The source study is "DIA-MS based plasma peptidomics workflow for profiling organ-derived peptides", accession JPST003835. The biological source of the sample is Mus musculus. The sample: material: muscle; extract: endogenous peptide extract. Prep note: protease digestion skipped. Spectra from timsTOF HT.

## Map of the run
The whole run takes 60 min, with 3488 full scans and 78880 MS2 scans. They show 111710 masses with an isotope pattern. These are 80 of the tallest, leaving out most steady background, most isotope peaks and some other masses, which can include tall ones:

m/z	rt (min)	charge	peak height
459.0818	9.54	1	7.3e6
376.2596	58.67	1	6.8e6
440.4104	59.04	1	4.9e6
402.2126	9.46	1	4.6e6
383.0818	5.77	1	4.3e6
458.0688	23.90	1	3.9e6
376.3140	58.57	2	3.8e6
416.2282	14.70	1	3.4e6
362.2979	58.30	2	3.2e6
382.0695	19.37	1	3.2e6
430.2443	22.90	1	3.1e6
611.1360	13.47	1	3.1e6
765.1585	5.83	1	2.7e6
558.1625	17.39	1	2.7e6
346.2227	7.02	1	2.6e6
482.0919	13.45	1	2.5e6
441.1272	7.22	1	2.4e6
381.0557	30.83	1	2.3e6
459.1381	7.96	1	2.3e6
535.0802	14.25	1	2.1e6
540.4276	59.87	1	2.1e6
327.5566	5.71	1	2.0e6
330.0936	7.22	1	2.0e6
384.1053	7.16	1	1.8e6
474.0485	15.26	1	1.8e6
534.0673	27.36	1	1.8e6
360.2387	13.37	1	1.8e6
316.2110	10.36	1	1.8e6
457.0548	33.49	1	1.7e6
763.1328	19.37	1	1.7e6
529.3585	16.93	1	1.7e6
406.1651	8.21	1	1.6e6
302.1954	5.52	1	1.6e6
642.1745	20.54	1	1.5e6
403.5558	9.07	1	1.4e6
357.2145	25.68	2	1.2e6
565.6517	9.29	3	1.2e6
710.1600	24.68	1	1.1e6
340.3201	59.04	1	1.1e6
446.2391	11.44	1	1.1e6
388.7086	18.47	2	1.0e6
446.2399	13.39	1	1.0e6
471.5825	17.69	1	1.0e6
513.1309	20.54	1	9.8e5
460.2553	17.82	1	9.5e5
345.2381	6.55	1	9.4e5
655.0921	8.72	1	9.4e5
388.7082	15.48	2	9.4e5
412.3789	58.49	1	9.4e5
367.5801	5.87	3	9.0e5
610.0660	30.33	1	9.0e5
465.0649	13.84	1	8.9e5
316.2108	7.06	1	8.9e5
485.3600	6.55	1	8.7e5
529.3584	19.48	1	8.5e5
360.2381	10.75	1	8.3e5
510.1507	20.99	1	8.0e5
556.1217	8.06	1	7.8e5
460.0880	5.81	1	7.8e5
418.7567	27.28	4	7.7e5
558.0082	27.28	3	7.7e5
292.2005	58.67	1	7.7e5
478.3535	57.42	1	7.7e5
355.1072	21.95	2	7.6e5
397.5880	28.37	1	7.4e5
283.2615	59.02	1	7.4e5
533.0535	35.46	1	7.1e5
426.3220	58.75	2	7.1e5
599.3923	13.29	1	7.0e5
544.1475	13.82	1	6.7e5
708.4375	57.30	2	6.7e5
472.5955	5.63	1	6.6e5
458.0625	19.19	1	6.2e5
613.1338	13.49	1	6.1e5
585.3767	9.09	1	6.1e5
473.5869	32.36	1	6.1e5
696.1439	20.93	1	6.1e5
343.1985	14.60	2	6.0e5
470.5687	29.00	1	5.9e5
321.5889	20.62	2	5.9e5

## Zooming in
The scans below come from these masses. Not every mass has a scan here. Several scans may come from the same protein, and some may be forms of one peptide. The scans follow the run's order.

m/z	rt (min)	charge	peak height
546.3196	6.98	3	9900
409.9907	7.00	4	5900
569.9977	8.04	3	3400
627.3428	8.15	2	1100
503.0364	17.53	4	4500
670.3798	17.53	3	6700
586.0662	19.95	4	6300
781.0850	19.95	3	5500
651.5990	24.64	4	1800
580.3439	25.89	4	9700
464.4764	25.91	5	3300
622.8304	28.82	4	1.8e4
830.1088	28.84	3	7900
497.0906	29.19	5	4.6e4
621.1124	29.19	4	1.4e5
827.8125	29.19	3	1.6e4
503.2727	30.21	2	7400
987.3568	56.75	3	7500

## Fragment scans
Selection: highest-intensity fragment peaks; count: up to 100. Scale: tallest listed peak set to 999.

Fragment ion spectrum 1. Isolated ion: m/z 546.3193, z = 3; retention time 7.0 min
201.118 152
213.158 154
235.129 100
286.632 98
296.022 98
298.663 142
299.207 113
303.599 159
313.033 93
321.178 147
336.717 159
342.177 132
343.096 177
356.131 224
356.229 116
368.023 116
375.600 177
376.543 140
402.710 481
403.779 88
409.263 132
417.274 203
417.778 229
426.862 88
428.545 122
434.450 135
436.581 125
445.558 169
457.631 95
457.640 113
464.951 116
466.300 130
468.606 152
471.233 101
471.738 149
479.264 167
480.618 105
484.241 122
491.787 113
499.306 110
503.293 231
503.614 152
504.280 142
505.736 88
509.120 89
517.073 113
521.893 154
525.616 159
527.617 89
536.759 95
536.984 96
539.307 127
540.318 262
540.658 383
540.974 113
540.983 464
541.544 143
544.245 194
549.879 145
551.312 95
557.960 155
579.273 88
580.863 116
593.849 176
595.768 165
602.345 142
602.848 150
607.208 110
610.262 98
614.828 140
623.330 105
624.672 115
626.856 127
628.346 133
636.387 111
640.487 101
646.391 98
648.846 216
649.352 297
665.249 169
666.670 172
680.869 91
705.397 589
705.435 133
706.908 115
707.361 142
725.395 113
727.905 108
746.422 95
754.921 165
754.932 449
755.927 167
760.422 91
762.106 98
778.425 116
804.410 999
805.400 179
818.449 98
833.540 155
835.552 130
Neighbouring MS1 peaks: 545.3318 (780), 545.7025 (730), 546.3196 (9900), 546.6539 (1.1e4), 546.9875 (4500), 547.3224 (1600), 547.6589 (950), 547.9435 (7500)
Peptide: KVLKQVHPDTGISSK
Probability: 0.99
Fragment assignments:
* 299.207 = b5++
* 321.178 = y3+
* 356.229 = internal KQV
* 402.710 = y8++
* 417.274 = b7++
* 471.233 = y9++
* 484.241 = internal PDTGI
* 540.318 = prec-H2O+++
* 602.345 = b11++
* 602.848 = b11++ isotope
* 648.846 = y12++
* 649.352 = y12++ isotope
* 705.397 = y13++
* 707.361 = y7+
* 746.422 = y14-NH3++
* 754.921 = y14++
* 804.410 = y8+
* 833.540 = b7+

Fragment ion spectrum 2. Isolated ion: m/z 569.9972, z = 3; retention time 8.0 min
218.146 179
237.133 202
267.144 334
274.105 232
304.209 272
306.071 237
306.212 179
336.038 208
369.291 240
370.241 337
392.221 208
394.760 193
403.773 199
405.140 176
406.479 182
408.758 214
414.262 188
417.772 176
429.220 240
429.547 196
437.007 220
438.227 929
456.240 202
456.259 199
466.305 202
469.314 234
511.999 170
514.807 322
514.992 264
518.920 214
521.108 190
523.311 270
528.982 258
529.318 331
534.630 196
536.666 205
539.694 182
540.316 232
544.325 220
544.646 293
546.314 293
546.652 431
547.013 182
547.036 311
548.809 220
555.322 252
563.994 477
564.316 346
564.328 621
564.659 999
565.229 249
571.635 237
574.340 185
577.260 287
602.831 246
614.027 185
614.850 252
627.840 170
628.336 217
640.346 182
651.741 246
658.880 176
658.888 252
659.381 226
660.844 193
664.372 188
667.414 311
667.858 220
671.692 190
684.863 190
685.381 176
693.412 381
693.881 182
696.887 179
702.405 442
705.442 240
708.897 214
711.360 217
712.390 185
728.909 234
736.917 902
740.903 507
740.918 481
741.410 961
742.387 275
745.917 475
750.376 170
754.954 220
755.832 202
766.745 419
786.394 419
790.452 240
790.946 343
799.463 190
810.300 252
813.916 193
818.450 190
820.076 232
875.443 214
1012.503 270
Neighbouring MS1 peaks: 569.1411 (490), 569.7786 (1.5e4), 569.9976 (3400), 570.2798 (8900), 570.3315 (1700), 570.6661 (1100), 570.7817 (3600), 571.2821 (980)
Relative to scan 1, the neutral mass is about 71.03 Da heavier. Shifted by that mass, divided by the ion's charge: scan 1's y3+ to 392.221 (y4+ here), y8+ to 875.443 (y9+ here), y8++ to 438.227 (y9++ here), y13++ to 740.903 (y14++ here), y14++ to 790.452 (y15++ here).
Peptide: KVLKQVHPDTGISSKA
Probability: 0.99
Fragment assignments:
* 218.146 = y2+
* 274.105 = internal DTG
* 392.221 = y4+
* 408.758 = b7-NH3++
* 429.220 = y9-H2O++
* 438.227 = y9++
* 469.314 = internal VLKQ
* 514.807 = b9-NH3++
* 523.311 = b9++
* 563.994 = prec-H2O+++
* 564.316 = prec-NH3+++
* 564.328 = prec-H2O+++ isotope
* 564.659 = prec-H2O+++ 2nd isotope
* 658.888 = b12++
* 693.881 = b13-NH3++
* 702.405 = b13++
* 736.917 = b14-H2O++
* 740.903 = y14++
* 745.917 = b14++
* 790.452 = y15++
* 875.443 = y9+
* 1012.503 = y10+

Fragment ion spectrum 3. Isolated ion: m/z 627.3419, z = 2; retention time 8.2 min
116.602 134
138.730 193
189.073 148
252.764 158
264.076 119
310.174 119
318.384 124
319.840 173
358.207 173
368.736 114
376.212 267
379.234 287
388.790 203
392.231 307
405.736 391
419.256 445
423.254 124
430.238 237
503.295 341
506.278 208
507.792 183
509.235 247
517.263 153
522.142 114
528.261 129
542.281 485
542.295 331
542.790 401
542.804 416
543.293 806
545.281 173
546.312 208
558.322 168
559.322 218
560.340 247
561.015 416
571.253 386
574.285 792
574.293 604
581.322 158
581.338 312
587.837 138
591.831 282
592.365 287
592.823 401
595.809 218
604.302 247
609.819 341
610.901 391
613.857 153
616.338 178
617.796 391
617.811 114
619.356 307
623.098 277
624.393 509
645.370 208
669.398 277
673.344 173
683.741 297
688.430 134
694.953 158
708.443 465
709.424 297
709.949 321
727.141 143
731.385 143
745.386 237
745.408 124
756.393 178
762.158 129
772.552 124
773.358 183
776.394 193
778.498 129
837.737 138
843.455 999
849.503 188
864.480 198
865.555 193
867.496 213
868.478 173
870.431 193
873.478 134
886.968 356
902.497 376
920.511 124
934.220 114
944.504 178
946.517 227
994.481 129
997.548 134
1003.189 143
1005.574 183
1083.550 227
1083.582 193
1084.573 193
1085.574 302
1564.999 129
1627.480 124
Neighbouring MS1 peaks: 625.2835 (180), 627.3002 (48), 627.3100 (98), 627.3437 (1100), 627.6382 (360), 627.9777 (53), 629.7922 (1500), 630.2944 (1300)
Peptide: AVSEGTKAVTKY
Probability: 0.90
Fragment assignments:
* 310.174 = y2+
* 405.736 = y7++
* 542.281 = y10++
* 581.322 = y5+
* 591.831 = y11++
* 673.344 = b7+
* 709.424 = y6+
* 843.455 = b9+
* 867.496 = y8+
* 944.504 = b10+
* 1083.582 = y10+

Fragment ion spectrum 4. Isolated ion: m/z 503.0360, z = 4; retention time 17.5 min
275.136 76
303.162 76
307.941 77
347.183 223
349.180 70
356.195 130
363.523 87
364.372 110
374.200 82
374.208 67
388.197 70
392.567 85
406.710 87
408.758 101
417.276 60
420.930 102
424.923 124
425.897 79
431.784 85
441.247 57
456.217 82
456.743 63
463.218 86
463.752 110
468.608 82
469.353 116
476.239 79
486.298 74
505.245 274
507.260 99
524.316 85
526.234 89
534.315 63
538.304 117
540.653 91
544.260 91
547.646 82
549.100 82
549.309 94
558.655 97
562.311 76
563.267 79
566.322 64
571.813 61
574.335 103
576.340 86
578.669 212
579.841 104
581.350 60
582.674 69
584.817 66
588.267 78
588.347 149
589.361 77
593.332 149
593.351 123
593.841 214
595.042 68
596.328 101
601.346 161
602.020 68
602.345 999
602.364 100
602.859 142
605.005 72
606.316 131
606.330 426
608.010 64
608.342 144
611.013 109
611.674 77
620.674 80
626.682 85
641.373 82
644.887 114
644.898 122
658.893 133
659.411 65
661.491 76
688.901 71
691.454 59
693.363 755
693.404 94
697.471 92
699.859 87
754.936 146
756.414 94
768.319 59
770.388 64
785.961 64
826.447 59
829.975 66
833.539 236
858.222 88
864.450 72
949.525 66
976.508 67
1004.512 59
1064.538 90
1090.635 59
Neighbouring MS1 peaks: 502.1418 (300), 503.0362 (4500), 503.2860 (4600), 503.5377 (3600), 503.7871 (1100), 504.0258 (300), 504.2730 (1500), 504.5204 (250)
Relative to scan 1, the neutral mass is about 372.18 Da heavier. The peaks in common include scan 1's b7+, b7++ and b11++. Shifted by that mass: that scan's y3+ to 693.363 (y7+ here).
Peptide: KVLKQVHPDTGISSKAMGI
Probability: 0.90
Fragment assignments:
* 347.183 = y7++
* 408.758 = b7-NH3++
* 417.276 = b7++
* 468.608 = b13+++
* 469.353 = b4+
* 593.841 = b11-NH3++
* 602.345 = b11++
* 606.330 = y6+
* 626.682 = b18+++
* 658.893 = b12++
* 693.363 = y7+
* 693.404 = b13-H2O++
* 833.539 = b7+

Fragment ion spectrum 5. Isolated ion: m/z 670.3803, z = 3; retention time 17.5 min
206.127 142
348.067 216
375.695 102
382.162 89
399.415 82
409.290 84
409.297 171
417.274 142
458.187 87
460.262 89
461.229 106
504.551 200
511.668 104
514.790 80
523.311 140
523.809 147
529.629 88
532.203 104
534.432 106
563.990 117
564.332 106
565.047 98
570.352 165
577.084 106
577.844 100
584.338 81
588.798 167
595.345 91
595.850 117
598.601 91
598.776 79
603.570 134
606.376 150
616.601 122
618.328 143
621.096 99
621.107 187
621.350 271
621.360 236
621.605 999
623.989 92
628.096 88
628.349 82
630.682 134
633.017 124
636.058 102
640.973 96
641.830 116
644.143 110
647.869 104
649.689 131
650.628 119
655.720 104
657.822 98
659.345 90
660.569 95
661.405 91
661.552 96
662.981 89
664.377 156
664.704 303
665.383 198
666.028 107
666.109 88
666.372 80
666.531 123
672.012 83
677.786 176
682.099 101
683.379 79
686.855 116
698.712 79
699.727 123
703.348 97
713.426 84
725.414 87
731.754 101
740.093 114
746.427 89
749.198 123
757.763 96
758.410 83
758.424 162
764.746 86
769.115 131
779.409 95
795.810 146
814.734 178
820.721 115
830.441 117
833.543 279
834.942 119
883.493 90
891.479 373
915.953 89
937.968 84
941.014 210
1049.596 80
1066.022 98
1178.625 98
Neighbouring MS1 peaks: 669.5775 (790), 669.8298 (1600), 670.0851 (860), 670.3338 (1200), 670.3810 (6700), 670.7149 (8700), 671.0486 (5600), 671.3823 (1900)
Compared with scan 2, the neutral mass is about 301.15 Da heavier. Recurring here: that scan's b9++. Shifted by that mass, divided by the ion's charge: scan 2's y9++ to 588.798 (y12++ here), y14++ to 891.479 (y17++ here), y15++ to 941.014 (y18++ here).
Peptide: KVLKQVHPDTGISSKAMGI
Probability: 0.90
Fragment assignments:
* 417.274 = b7++
* 514.790 = b9-NH3++
* 523.311 = b9++
* 523.809 = b9++ isotope
* 588.798 = y12++
* 664.377 = prec-H2O+++
* 664.704 = prec-NH3+++
* 833.543 = b7+
* 834.942 = y16++
* 891.479 = y17++
* 941.014 = y18++

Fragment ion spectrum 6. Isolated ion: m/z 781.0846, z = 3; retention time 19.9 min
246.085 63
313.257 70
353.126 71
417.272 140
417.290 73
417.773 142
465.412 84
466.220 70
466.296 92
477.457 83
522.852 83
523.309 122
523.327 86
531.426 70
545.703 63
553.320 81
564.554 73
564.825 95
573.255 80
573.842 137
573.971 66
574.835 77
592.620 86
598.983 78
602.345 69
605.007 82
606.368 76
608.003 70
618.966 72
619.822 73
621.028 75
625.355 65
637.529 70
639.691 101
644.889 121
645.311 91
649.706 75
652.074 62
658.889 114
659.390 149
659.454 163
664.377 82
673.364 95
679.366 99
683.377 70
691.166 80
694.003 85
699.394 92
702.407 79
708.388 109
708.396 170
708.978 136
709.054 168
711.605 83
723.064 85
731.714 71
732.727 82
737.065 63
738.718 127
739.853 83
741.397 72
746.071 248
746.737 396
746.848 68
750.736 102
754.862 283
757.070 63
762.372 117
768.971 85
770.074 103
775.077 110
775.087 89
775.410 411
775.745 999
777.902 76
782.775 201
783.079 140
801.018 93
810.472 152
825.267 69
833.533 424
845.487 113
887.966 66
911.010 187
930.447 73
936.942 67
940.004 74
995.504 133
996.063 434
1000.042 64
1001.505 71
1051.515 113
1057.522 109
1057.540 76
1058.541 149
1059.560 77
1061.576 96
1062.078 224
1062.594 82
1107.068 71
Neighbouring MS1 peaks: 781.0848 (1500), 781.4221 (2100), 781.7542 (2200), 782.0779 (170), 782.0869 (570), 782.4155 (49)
Against scan 5, the neutral mass is about 332.11 Da heavier. Shared peaks include scan 5's b7+, b7++ and b9++. Shifted by that mass, divided by the ion's charge: scan 5's y12++ to 754.862 (y15++ here), y17++ to 1057.540 (y20++ here), y18++ to 1107.068 (y21++ here).
Peptide: KVLKQVHPDTGISSKAMGIMNS
Probability: 0.99
Fragment assignments:
* 313.257 = a3+
* 417.272 = b7++
* 417.773 = b7++ isotope
* 523.309 = b9++
* 564.825 = b10-H2O++
* 573.842 = b10++
* 602.345 = b11++
* 658.889 = b12++
* 659.390 = b12++ isotope
* 702.407 = b13++
* 754.862 = y15++
* 775.077 = prec-H2O+++
* 775.410 = prec-NH3+++
* 775.745 = prec-NH3+++ isotope
* 833.533 = b7+
* 845.487 = b16++
* 911.010 = b17++
* 936.942 = y18++
* 996.063 = b19++
* 1057.540 = y20++
* 1061.576 = b20++
* 1062.078 = b20++ isotope
* 1107.068 = y21++

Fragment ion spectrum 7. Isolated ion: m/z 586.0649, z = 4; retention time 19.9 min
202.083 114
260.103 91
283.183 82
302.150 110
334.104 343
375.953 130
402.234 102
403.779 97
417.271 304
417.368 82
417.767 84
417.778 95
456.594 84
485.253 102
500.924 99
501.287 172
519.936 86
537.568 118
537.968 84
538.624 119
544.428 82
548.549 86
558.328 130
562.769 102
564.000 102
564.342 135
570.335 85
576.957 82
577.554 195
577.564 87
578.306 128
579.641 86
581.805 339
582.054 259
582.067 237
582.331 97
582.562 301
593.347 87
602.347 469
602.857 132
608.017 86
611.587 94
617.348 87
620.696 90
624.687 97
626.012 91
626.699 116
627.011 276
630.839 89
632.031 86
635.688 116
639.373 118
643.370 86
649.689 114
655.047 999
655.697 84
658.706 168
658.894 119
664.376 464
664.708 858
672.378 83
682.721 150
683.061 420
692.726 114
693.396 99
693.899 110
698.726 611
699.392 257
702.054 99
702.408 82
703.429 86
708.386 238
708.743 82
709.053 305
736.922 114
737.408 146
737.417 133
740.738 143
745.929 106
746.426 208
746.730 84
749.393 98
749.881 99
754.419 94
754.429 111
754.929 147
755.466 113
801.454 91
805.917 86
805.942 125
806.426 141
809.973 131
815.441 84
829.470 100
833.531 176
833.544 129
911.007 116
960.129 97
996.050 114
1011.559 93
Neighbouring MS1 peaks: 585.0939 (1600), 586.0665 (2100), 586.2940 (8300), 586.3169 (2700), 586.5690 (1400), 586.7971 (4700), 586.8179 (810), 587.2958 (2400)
The same neutral mass as scan 6, at another charge and at about the same time. Shared peaks include that scan's b7+, b7++, b11++, b12++, b13++, b17++ and b19++.
Peptide: KVLKQVHPDTGISSKAMGIMNS
Probability: 0.90
Fragment assignments:
* 202.083 = y2-H2O+
* 334.104 = y3-NH3+
* 417.271 = b7++
* 564.000 = b16+++
* 581.805 = prec-NH3++++
* 582.054 = prec-NH3++++ isotope
* 593.347 = b11-H2O++
* 602.347 = b11++
* 658.894 = b12++
* 664.376 = b19+++
* 664.708 = b19+++ isotope
* 693.396 = b13-H2O++
* 693.899 = b13-NH3++
* 702.408 = b13++
* 736.922 = b14-H2O++
* 737.408 = b14-NH3++
* 745.929 = b14++
* 801.454 = b15-NH3++
* 809.973 = b15++
* 833.531 = b7+
* 911.007 = b17++
* 996.050 = b19++

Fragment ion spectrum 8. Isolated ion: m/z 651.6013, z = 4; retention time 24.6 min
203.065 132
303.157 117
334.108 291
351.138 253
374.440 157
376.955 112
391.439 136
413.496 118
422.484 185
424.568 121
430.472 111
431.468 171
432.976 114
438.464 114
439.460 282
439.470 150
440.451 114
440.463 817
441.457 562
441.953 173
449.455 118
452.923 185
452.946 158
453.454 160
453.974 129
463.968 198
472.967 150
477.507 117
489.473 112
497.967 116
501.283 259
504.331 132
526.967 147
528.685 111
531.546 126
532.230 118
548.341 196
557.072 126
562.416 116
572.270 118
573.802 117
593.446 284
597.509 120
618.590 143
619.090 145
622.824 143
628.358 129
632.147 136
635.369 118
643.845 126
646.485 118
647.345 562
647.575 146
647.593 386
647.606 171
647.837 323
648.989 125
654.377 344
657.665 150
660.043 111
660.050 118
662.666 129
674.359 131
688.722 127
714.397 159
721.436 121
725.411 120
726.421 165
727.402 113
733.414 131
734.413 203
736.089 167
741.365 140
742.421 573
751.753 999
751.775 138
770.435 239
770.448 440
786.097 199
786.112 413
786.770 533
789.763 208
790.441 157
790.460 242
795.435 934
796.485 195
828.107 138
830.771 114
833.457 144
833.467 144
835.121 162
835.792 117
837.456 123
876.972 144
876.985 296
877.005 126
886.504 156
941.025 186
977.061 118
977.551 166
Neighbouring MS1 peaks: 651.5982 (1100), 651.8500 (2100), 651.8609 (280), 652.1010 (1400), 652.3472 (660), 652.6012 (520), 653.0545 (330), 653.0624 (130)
Relative to scan 6, the neutral mass is about 262.14 Da heavier. Moved by the same mass, divided by the ion's charge: that scan's b7++ to 548.341 (b9++ here), b9++ to 654.377 (b11++ here), b11++ to 733.414 (b13++ here), b13++ to 833.467 (b15++ here).
Peptide: VYKVLKQVHPDTGISSKAMGIMNS
Probability: 0.80
Fragment assignments:
* 203.065 = y2-NH3+
* 334.108 = y3-NH3+
* 351.138 = y3+
* 526.967 = b14+++
* 548.341 = b9++
* 647.345 = prec-NH3++++
* 647.593 = prec-NH3++++ isotope
* 654.377 = b11++
* 733.414 = b13++
* 751.753 = b21+++
* 795.435 = b22+++
* 833.457 = b23+++
* 833.467 = b15++
* 876.985 = b16++
* 941.025 = b17++

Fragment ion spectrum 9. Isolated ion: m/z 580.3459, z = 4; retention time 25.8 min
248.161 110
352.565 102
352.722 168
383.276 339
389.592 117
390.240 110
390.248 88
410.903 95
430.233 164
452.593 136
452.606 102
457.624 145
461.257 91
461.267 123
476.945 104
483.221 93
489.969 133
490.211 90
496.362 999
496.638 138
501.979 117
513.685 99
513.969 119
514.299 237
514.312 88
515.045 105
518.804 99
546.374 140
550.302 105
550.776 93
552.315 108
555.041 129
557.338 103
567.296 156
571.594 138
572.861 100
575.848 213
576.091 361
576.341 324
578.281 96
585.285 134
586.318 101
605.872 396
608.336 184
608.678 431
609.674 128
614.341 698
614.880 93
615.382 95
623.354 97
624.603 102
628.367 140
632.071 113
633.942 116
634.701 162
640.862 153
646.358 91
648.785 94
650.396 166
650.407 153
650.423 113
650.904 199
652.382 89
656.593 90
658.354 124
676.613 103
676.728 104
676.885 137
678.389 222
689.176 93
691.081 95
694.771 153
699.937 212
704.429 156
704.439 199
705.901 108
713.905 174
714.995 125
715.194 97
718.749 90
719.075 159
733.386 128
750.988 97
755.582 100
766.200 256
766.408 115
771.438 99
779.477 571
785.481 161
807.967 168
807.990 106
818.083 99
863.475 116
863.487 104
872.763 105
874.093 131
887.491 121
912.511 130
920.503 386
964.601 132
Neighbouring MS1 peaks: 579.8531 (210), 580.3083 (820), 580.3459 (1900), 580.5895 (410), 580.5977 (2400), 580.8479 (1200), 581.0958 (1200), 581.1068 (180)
Peptide: RLLLPGELAKHAVSEGTKAVTK
Probability: 0.99
Fragment assignments:
* 248.161 = y2+
* 352.722 = y7++
* 383.276 = b3+
* 390.240 = b7++
* 452.593 = y13+++
* 496.362 = b4+
* 513.969 = y15+++
* 575.848 = prec-H2O++++
* 576.091 = prec-NH3++++
* 576.341 = prec-NH3++++ isotope
* 605.872 = b11-H2O++
* 608.336 = y18+++
* 614.341 = y12++
* 614.880 = b11++
* 615.382 = b11++ isotope
* 650.396 = b12++
* 650.423 = b6+
* 650.904 = b12++ isotope
* 678.389 = y13++
* 691.081 = b20+++
* 699.937 = b13++
* 704.429 = y7+
* 713.905 = y14++
* 779.477 = b7+
* 807.967 = b15++
* 863.475 = y17++
* 920.503 = y9+

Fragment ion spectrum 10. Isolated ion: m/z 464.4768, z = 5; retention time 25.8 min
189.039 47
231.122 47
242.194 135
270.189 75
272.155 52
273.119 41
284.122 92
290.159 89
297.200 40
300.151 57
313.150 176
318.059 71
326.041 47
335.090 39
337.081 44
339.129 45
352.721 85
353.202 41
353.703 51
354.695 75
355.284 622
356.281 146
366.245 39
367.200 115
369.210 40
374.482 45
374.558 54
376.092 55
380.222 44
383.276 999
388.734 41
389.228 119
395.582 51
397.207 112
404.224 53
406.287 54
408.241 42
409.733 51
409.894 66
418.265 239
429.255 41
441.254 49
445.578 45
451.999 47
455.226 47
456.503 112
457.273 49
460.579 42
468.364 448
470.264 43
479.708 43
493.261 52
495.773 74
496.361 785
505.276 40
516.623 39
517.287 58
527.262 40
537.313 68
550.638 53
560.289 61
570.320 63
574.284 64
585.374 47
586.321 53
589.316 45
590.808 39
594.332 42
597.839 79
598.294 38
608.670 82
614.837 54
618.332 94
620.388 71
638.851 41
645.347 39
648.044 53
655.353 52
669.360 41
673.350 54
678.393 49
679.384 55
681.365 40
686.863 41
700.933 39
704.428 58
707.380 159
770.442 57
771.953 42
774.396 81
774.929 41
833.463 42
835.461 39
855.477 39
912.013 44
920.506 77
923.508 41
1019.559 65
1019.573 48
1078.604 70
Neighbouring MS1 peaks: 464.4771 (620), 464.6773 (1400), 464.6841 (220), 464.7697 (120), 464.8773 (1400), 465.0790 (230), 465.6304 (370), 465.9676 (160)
The same neutral mass as scan 9, at another charge and at about the same time. The peaks in common include that scan's b3+, b4+, y7+, y7++, y9+ and y13++.
Peptide: RLLLPGELAKHAVSEGTKAVTK
Probability: 0.99
Fragment assignments:
* 242.194 = a2+
* 270.189 = b2+
* 284.122 = internal PGE
* 352.721 = y7++
* 355.284 = a3+
* 366.245 = b3-NH3+
* 383.276 = b3+
* 397.207 = internal LPGE
* 408.241 = y8-H2O++
* 409.894 = y12+++
* 418.265 = y4+
* 468.364 = a4+
* 496.361 = b4+
* 678.393 = y13++
* 704.428 = y7+
* 770.442 = y15++
* 833.463 = y8+
* 912.013 = y18++
* 920.506 = y9+
* 1019.573 = y10+

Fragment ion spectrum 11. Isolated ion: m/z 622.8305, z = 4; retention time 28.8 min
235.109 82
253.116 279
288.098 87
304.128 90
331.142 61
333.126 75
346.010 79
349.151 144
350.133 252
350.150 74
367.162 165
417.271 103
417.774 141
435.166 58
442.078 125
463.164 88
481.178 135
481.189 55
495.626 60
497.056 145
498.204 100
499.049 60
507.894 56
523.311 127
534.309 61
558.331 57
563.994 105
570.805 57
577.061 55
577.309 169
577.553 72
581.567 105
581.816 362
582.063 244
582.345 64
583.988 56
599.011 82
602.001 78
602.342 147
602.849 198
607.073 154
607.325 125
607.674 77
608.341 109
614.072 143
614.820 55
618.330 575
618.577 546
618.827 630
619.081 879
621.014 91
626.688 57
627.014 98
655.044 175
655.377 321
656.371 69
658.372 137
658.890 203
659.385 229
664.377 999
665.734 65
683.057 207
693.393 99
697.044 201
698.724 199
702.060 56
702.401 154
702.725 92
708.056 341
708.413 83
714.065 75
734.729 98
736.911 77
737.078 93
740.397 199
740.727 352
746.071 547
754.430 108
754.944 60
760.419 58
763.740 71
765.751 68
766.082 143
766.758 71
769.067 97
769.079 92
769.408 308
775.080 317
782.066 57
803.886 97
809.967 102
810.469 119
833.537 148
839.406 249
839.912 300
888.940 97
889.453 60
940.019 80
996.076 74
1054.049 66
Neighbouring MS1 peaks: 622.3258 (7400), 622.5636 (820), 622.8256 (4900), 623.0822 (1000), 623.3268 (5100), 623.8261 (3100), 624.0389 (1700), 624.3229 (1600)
Relative to scan 6, the neutral mass is about 147.06 Da heavier. Recurring here: that scan's b7+, b7++, b9++, b11++, b12++ and b13++.
Peptide: KVLKQVHPDTGISSKAMGIMNSF
Probability: 0.99
Fragment assignments:
* 235.109 = y2-H2O+
* 253.116 = y2+
* 333.126 = internal MNS
* 349.151 = y3-H2O+
* 350.133 = y3-NH3+
* 367.162 = y3+
* 417.271 = b7++
* 481.178 = y4-NH3+
* 498.204 = y4+
* 523.311 = b9++
* 563.994 = b16+++
* 602.342 = b11++
* 602.849 = b11++ isotope
* 607.674 = b17+++
* 618.330 = prec-H2O++++
* 618.577 = prec-NH3++++
* 618.827 = prec-NH3++++ isotope
* 619.081 = prec-NH3++++ 2nd isotope
* 626.688 = b18+++
* 658.890 = b12++
* 664.377 = b19+++
* 693.393 = b13-H2O++
* 702.401 = b13++
* 708.056 = b20+++
* 736.911 = b14-H2O++
* 746.071 = b21+++
* 775.080 = b22+++
* 809.967 = b15++
* 810.469 = b15++ isotope
* 833.537 = b7+

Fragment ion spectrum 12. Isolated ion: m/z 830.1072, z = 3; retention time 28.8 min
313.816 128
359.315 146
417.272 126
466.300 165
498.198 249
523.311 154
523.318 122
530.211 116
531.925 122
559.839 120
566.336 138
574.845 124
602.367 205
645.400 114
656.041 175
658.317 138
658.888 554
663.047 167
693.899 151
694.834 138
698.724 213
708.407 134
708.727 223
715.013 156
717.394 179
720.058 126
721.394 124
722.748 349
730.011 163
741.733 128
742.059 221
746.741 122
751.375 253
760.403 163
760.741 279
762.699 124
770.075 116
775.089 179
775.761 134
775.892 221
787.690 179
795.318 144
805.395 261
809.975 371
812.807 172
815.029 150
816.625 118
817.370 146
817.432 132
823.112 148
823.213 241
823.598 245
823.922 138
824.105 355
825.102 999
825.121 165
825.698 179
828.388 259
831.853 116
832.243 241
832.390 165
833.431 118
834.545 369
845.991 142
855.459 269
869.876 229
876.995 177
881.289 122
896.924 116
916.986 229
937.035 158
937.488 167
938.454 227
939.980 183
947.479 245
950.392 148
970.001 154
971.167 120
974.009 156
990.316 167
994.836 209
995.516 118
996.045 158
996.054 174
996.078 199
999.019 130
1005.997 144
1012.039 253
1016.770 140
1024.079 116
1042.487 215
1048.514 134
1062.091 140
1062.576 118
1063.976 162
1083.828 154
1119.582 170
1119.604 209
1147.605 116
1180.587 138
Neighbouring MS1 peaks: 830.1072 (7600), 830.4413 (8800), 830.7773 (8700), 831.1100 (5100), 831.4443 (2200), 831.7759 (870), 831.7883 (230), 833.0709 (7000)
Same neutral mass as scan 11, at another charge and at about the same time. Shared peaks include that scan's b7++, b9++, b12++, b15++ and y4+.
Peptide: KVLKQVHPDTGISSKAMGIMNSF
Probability: 0.90
Fragment assignments:
* 417.272 = b7++
* 498.198 = y4+
* 523.311 = b9++
* 658.888 = b12++
* 693.899 = b13-NH3++
* 809.975 = b15++
* 824.105 = prec-H2O+++
* 828.388 = y16++
* 896.924 = y17++
* 996.054 = b19++
* 1180.587 = y22++

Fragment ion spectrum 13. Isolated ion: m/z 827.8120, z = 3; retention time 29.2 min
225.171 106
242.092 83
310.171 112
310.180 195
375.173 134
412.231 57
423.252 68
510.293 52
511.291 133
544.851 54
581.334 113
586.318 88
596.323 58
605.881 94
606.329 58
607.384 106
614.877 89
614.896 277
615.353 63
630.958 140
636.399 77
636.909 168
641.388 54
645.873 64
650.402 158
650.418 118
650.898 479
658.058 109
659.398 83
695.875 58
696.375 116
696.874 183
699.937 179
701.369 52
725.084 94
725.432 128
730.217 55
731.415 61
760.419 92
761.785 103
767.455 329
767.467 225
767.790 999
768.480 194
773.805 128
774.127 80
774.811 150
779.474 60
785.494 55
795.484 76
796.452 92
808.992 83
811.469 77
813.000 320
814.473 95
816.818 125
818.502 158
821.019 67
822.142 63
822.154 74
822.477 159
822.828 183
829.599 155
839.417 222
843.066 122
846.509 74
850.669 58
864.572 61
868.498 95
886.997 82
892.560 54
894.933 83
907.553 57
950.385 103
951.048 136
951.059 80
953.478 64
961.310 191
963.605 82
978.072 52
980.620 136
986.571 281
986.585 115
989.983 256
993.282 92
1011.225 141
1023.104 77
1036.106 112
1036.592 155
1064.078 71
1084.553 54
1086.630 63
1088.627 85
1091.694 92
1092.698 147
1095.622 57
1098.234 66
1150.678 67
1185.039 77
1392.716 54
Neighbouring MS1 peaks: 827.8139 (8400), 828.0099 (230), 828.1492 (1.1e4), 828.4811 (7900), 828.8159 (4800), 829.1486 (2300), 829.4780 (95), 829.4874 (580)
Relative to scan 9, this peptide measures about 163.06 Da heavier. Shared peaks include scan 9's b7+, b11++, b12++ and b13++. Moved by the same mass, divided by the ion's charge: scan 9's y12++ to 695.875 (y13++ here).
Peptide: RLLLPGELAKHAVSEGTKAVTKY
Probability: 0.99
Fragment assignments:
* 310.180 = y2+
* 510.293 = y4+
* 581.334 = y5+
* 605.881 = b11-H2O++
* 614.877 = b11++
* 641.388 = b12-H2O++
* 650.402 = b12++
* 695.875 = y13++
* 699.937 = b13++
* 779.474 = b7+
* 822.142 = prec-NH3+++
* 822.477 = prec-NH3+++ isotope
* 864.572 = a8+
* 886.997 = b17++
* 892.560 = b8+
* 951.048 = b18++
* 963.605 = b9+
* 978.072 = b19-NH3++
* 986.571 = b19++
* 1036.106 = b20++
* 1086.630 = b21++
* 1091.694 = b10+
* 1150.678 = b22++

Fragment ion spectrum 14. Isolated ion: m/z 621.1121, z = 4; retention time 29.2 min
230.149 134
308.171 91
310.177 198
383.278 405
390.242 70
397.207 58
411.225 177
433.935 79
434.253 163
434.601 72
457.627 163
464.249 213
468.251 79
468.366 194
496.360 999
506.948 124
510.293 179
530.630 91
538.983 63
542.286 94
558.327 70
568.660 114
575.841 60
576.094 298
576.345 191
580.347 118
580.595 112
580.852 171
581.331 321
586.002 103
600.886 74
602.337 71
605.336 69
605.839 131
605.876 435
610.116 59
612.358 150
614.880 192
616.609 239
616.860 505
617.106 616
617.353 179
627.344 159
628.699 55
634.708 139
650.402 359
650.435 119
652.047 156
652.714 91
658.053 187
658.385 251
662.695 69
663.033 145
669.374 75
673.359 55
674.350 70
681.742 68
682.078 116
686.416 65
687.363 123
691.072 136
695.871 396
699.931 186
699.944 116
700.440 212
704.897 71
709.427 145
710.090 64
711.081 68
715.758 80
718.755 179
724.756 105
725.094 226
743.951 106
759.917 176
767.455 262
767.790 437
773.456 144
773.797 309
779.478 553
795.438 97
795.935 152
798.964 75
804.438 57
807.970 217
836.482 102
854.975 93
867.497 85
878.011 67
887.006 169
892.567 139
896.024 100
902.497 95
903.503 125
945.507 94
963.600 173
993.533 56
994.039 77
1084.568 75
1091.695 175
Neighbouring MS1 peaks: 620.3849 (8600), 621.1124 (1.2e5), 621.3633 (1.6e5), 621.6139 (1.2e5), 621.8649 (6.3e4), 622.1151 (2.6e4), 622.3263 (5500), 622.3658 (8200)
The same neutral mass as scan 13, at another charge and at about the same time. The peaks in common include scan 13's b11++, b12++, b13++, b17++, y2+, y4+, y5+ and y13++.
Peptide: RLLLPGELAKHAVSEGTKAVTKY
Probability: 0.99
Fragment assignments:
* 230.149 = internal TK
* 308.171 = internal HAV
* 310.177 = y2+
* 383.278 = b3+
* 390.242 = b7++
* 397.207 = internal LPGE
* 411.225 = y3+
* 433.935 = b12+++
* 434.253 = y8++
* 464.249 = y13+++
* 468.366 = a4+
* 496.360 = b4+
* 506.948 = y14+++
* 510.293 = y4+
* 530.630 = y15+++
* 538.983 = b15+++
* 542.286 = y10++
* 581.331 = y5+
* 605.876 = b11-H2O++
* 614.880 = b11++
* 616.609 = prec-H2O++++
* 616.860 = prec-NH3++++
* 617.106 = prec-NH3++++ isotope
* 617.353 = prec-NH3++++ 2nd isotope
* 627.344 = y12++
* 650.402 = b12++
* 650.435 = b6+
* 658.053 = b19+++
* 658.385 = b19+++ isotope
* 662.695 = y19+++
* 663.033 = y19+++ isotope
* 687.363 = y13-NH3++
* 691.072 = b20+++
* 695.871 = y13++
* 699.931 = b13++
* 709.427 = y6+
* 724.756 = b21+++
* 725.094 = b21+++ isotope
* 759.917 = y14++
* 767.455 = b22+++
* 767.790 = b22+++ isotope
* 779.478 = b7+
* 795.438 = y15++
* 795.935 = y15++ isotope
* 798.964 = b15-H2O++
* 807.970 = b15++
* 836.482 = b16++
* 867.497 = y8+
* 887.006 = b17++
* 892.567 = b8+
* 963.600 = b9+
* 993.533 = y19++
* 994.039 = y19++ isotope
* 1091.695 = b10+

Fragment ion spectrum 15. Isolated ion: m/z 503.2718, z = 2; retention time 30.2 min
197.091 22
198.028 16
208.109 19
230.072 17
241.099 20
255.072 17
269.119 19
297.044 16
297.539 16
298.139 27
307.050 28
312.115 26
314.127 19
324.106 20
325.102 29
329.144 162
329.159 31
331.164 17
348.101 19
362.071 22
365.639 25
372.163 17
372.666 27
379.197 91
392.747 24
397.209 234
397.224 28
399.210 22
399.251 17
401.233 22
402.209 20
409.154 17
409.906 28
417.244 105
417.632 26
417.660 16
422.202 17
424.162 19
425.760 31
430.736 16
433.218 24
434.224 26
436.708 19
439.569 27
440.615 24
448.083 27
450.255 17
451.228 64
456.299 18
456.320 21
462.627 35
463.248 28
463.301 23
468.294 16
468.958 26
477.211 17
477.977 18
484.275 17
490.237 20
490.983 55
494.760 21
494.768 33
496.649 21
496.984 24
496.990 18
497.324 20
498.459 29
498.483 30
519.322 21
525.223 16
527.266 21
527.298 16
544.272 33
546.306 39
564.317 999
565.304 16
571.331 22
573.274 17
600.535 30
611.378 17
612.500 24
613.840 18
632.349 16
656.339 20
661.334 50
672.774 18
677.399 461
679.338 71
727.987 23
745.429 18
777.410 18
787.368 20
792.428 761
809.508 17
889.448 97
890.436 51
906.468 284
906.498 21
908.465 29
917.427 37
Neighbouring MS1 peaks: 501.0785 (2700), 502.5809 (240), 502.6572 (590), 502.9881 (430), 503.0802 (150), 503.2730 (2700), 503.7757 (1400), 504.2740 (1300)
Peptide: VNDIFERI
Probability: 0.99
Fragment assignments:
* 197.091 = b2-NH3+
* 312.115 = b3-NH3+
* 329.144 = b3+
* 417.244 = y3+
* 433.218 = internal FER
* 494.760 = prec-NH3++
* 546.306 = y4-H2O+
* 564.317 = y4+
* 677.399 = y5+
* 792.428 = y6+
* 889.448 = y7-NH3+
* 906.468 = y7+

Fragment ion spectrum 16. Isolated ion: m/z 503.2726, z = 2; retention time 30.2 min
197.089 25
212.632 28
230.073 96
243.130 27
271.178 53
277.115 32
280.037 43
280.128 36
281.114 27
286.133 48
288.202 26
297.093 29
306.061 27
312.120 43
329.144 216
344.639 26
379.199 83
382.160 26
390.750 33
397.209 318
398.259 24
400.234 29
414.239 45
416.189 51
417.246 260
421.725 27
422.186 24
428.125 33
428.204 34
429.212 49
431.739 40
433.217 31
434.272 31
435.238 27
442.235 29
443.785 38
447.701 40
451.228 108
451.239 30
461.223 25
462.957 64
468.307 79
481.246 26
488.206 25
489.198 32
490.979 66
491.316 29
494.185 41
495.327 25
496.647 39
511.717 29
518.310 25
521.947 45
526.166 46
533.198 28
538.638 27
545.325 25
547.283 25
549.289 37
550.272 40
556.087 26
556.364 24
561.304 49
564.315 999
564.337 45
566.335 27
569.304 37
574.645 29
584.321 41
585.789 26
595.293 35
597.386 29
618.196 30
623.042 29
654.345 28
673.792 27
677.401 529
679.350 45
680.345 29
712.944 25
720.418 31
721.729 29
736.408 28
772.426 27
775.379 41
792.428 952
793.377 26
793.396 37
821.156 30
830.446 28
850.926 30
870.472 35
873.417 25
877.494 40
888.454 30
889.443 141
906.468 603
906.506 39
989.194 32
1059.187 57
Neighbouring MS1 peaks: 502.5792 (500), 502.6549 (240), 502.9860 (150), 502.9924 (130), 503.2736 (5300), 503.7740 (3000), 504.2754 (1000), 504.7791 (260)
Same precursor as scan 15 and at about the same time. Shared peaks include scan 15's b3+, y3+, y4+, y5+, y6+ and y7+.
Peptide: VNDIFERI
Probability: 0.99
Fragment assignments:
* 197.089 = b2-NH3+
* 271.178 = y2-NH3+
* 288.202 = y2+
* 312.120 = b3-NH3+
* 329.144 = b3+
* 414.239 = a4+
* 417.246 = y3+
* 429.212 = b7-NH3++
* 433.217 = internal FER
* 442.235 = b4+
* 547.283 = y4-NH3+
* 564.315 = y4+
* 677.401 = y5+
* 792.428 = y6+
* 888.454 = y7-H2O+
* 889.443 = y7-NH3+
* 906.468 = y7+

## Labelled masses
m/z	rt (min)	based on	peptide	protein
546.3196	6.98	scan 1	KVLKQVHPDTGISSK	H2bc4 (or a close relative)
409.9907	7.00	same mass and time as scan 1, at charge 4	KVLKQVHPDTGISSK	H2bc4 (or a close relative)
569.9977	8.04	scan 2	KVLKQVHPDTGISSKA	H2bc4 (or a close relative)
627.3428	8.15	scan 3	AVSEGTKAVTKY	H2bc4 (or a close relative)
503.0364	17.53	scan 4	KVLKQVHPDTGISSKAMGI	H2bc4 (or a close relative)
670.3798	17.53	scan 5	KVLKQVHPDTGISSKAMGI	H2bc4 (or a close relative)
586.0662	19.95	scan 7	KVLKQVHPDTGISSKAMGIMNS	H2bc4 (or a close relative)
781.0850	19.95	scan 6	KVLKQVHPDTGISSKAMGIMNS	H2bc4 (or a close relative)
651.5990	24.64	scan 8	VYKVLKQVHPDTGISSKAMGIMNS (uncertain)	H2bc4 (or a close relative), if the peptide is right
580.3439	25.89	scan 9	RLLLPGELAKHAVSEGTKAVTK	H2bc4 (or a close relative)
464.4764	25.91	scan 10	RLLLPGELAKHAVSEGTKAVTK	H2bc4 (or a close relative)
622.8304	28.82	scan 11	KVLKQVHPDTGISSKAMGIMNSF	H2bc4 (or a close relative)
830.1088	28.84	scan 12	KVLKQVHPDTGISSKAMGIMNSF	H2bc4 (or a close relative)
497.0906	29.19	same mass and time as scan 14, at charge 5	RLLLPGELAKHAVSEGTKAVTKY	H2bc4 (or a close relative)
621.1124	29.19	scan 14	RLLLPGELAKHAVSEGTKAVTKY	H2bc4 (or a close relative)
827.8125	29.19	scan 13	RLLLPGELAKHAVSEGTKAVTKY	H2bc4 (or a close relative)
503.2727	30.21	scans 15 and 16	VNDIFERI	H2bc4 (or a close relative)
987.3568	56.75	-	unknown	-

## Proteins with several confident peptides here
- Scans 1, 2, 3, 4, 5, 6, 7, 9, 10, 11, 12, 13, 14, 15 and 16: 9 peptides of Histone H2B type 1-C/E/G (H2bc4, Q6ZWY9). These scans cover residues 44-74 and 100-122 of its 126 residues. Each could also come from a close relative. Scan 8 may belong here too.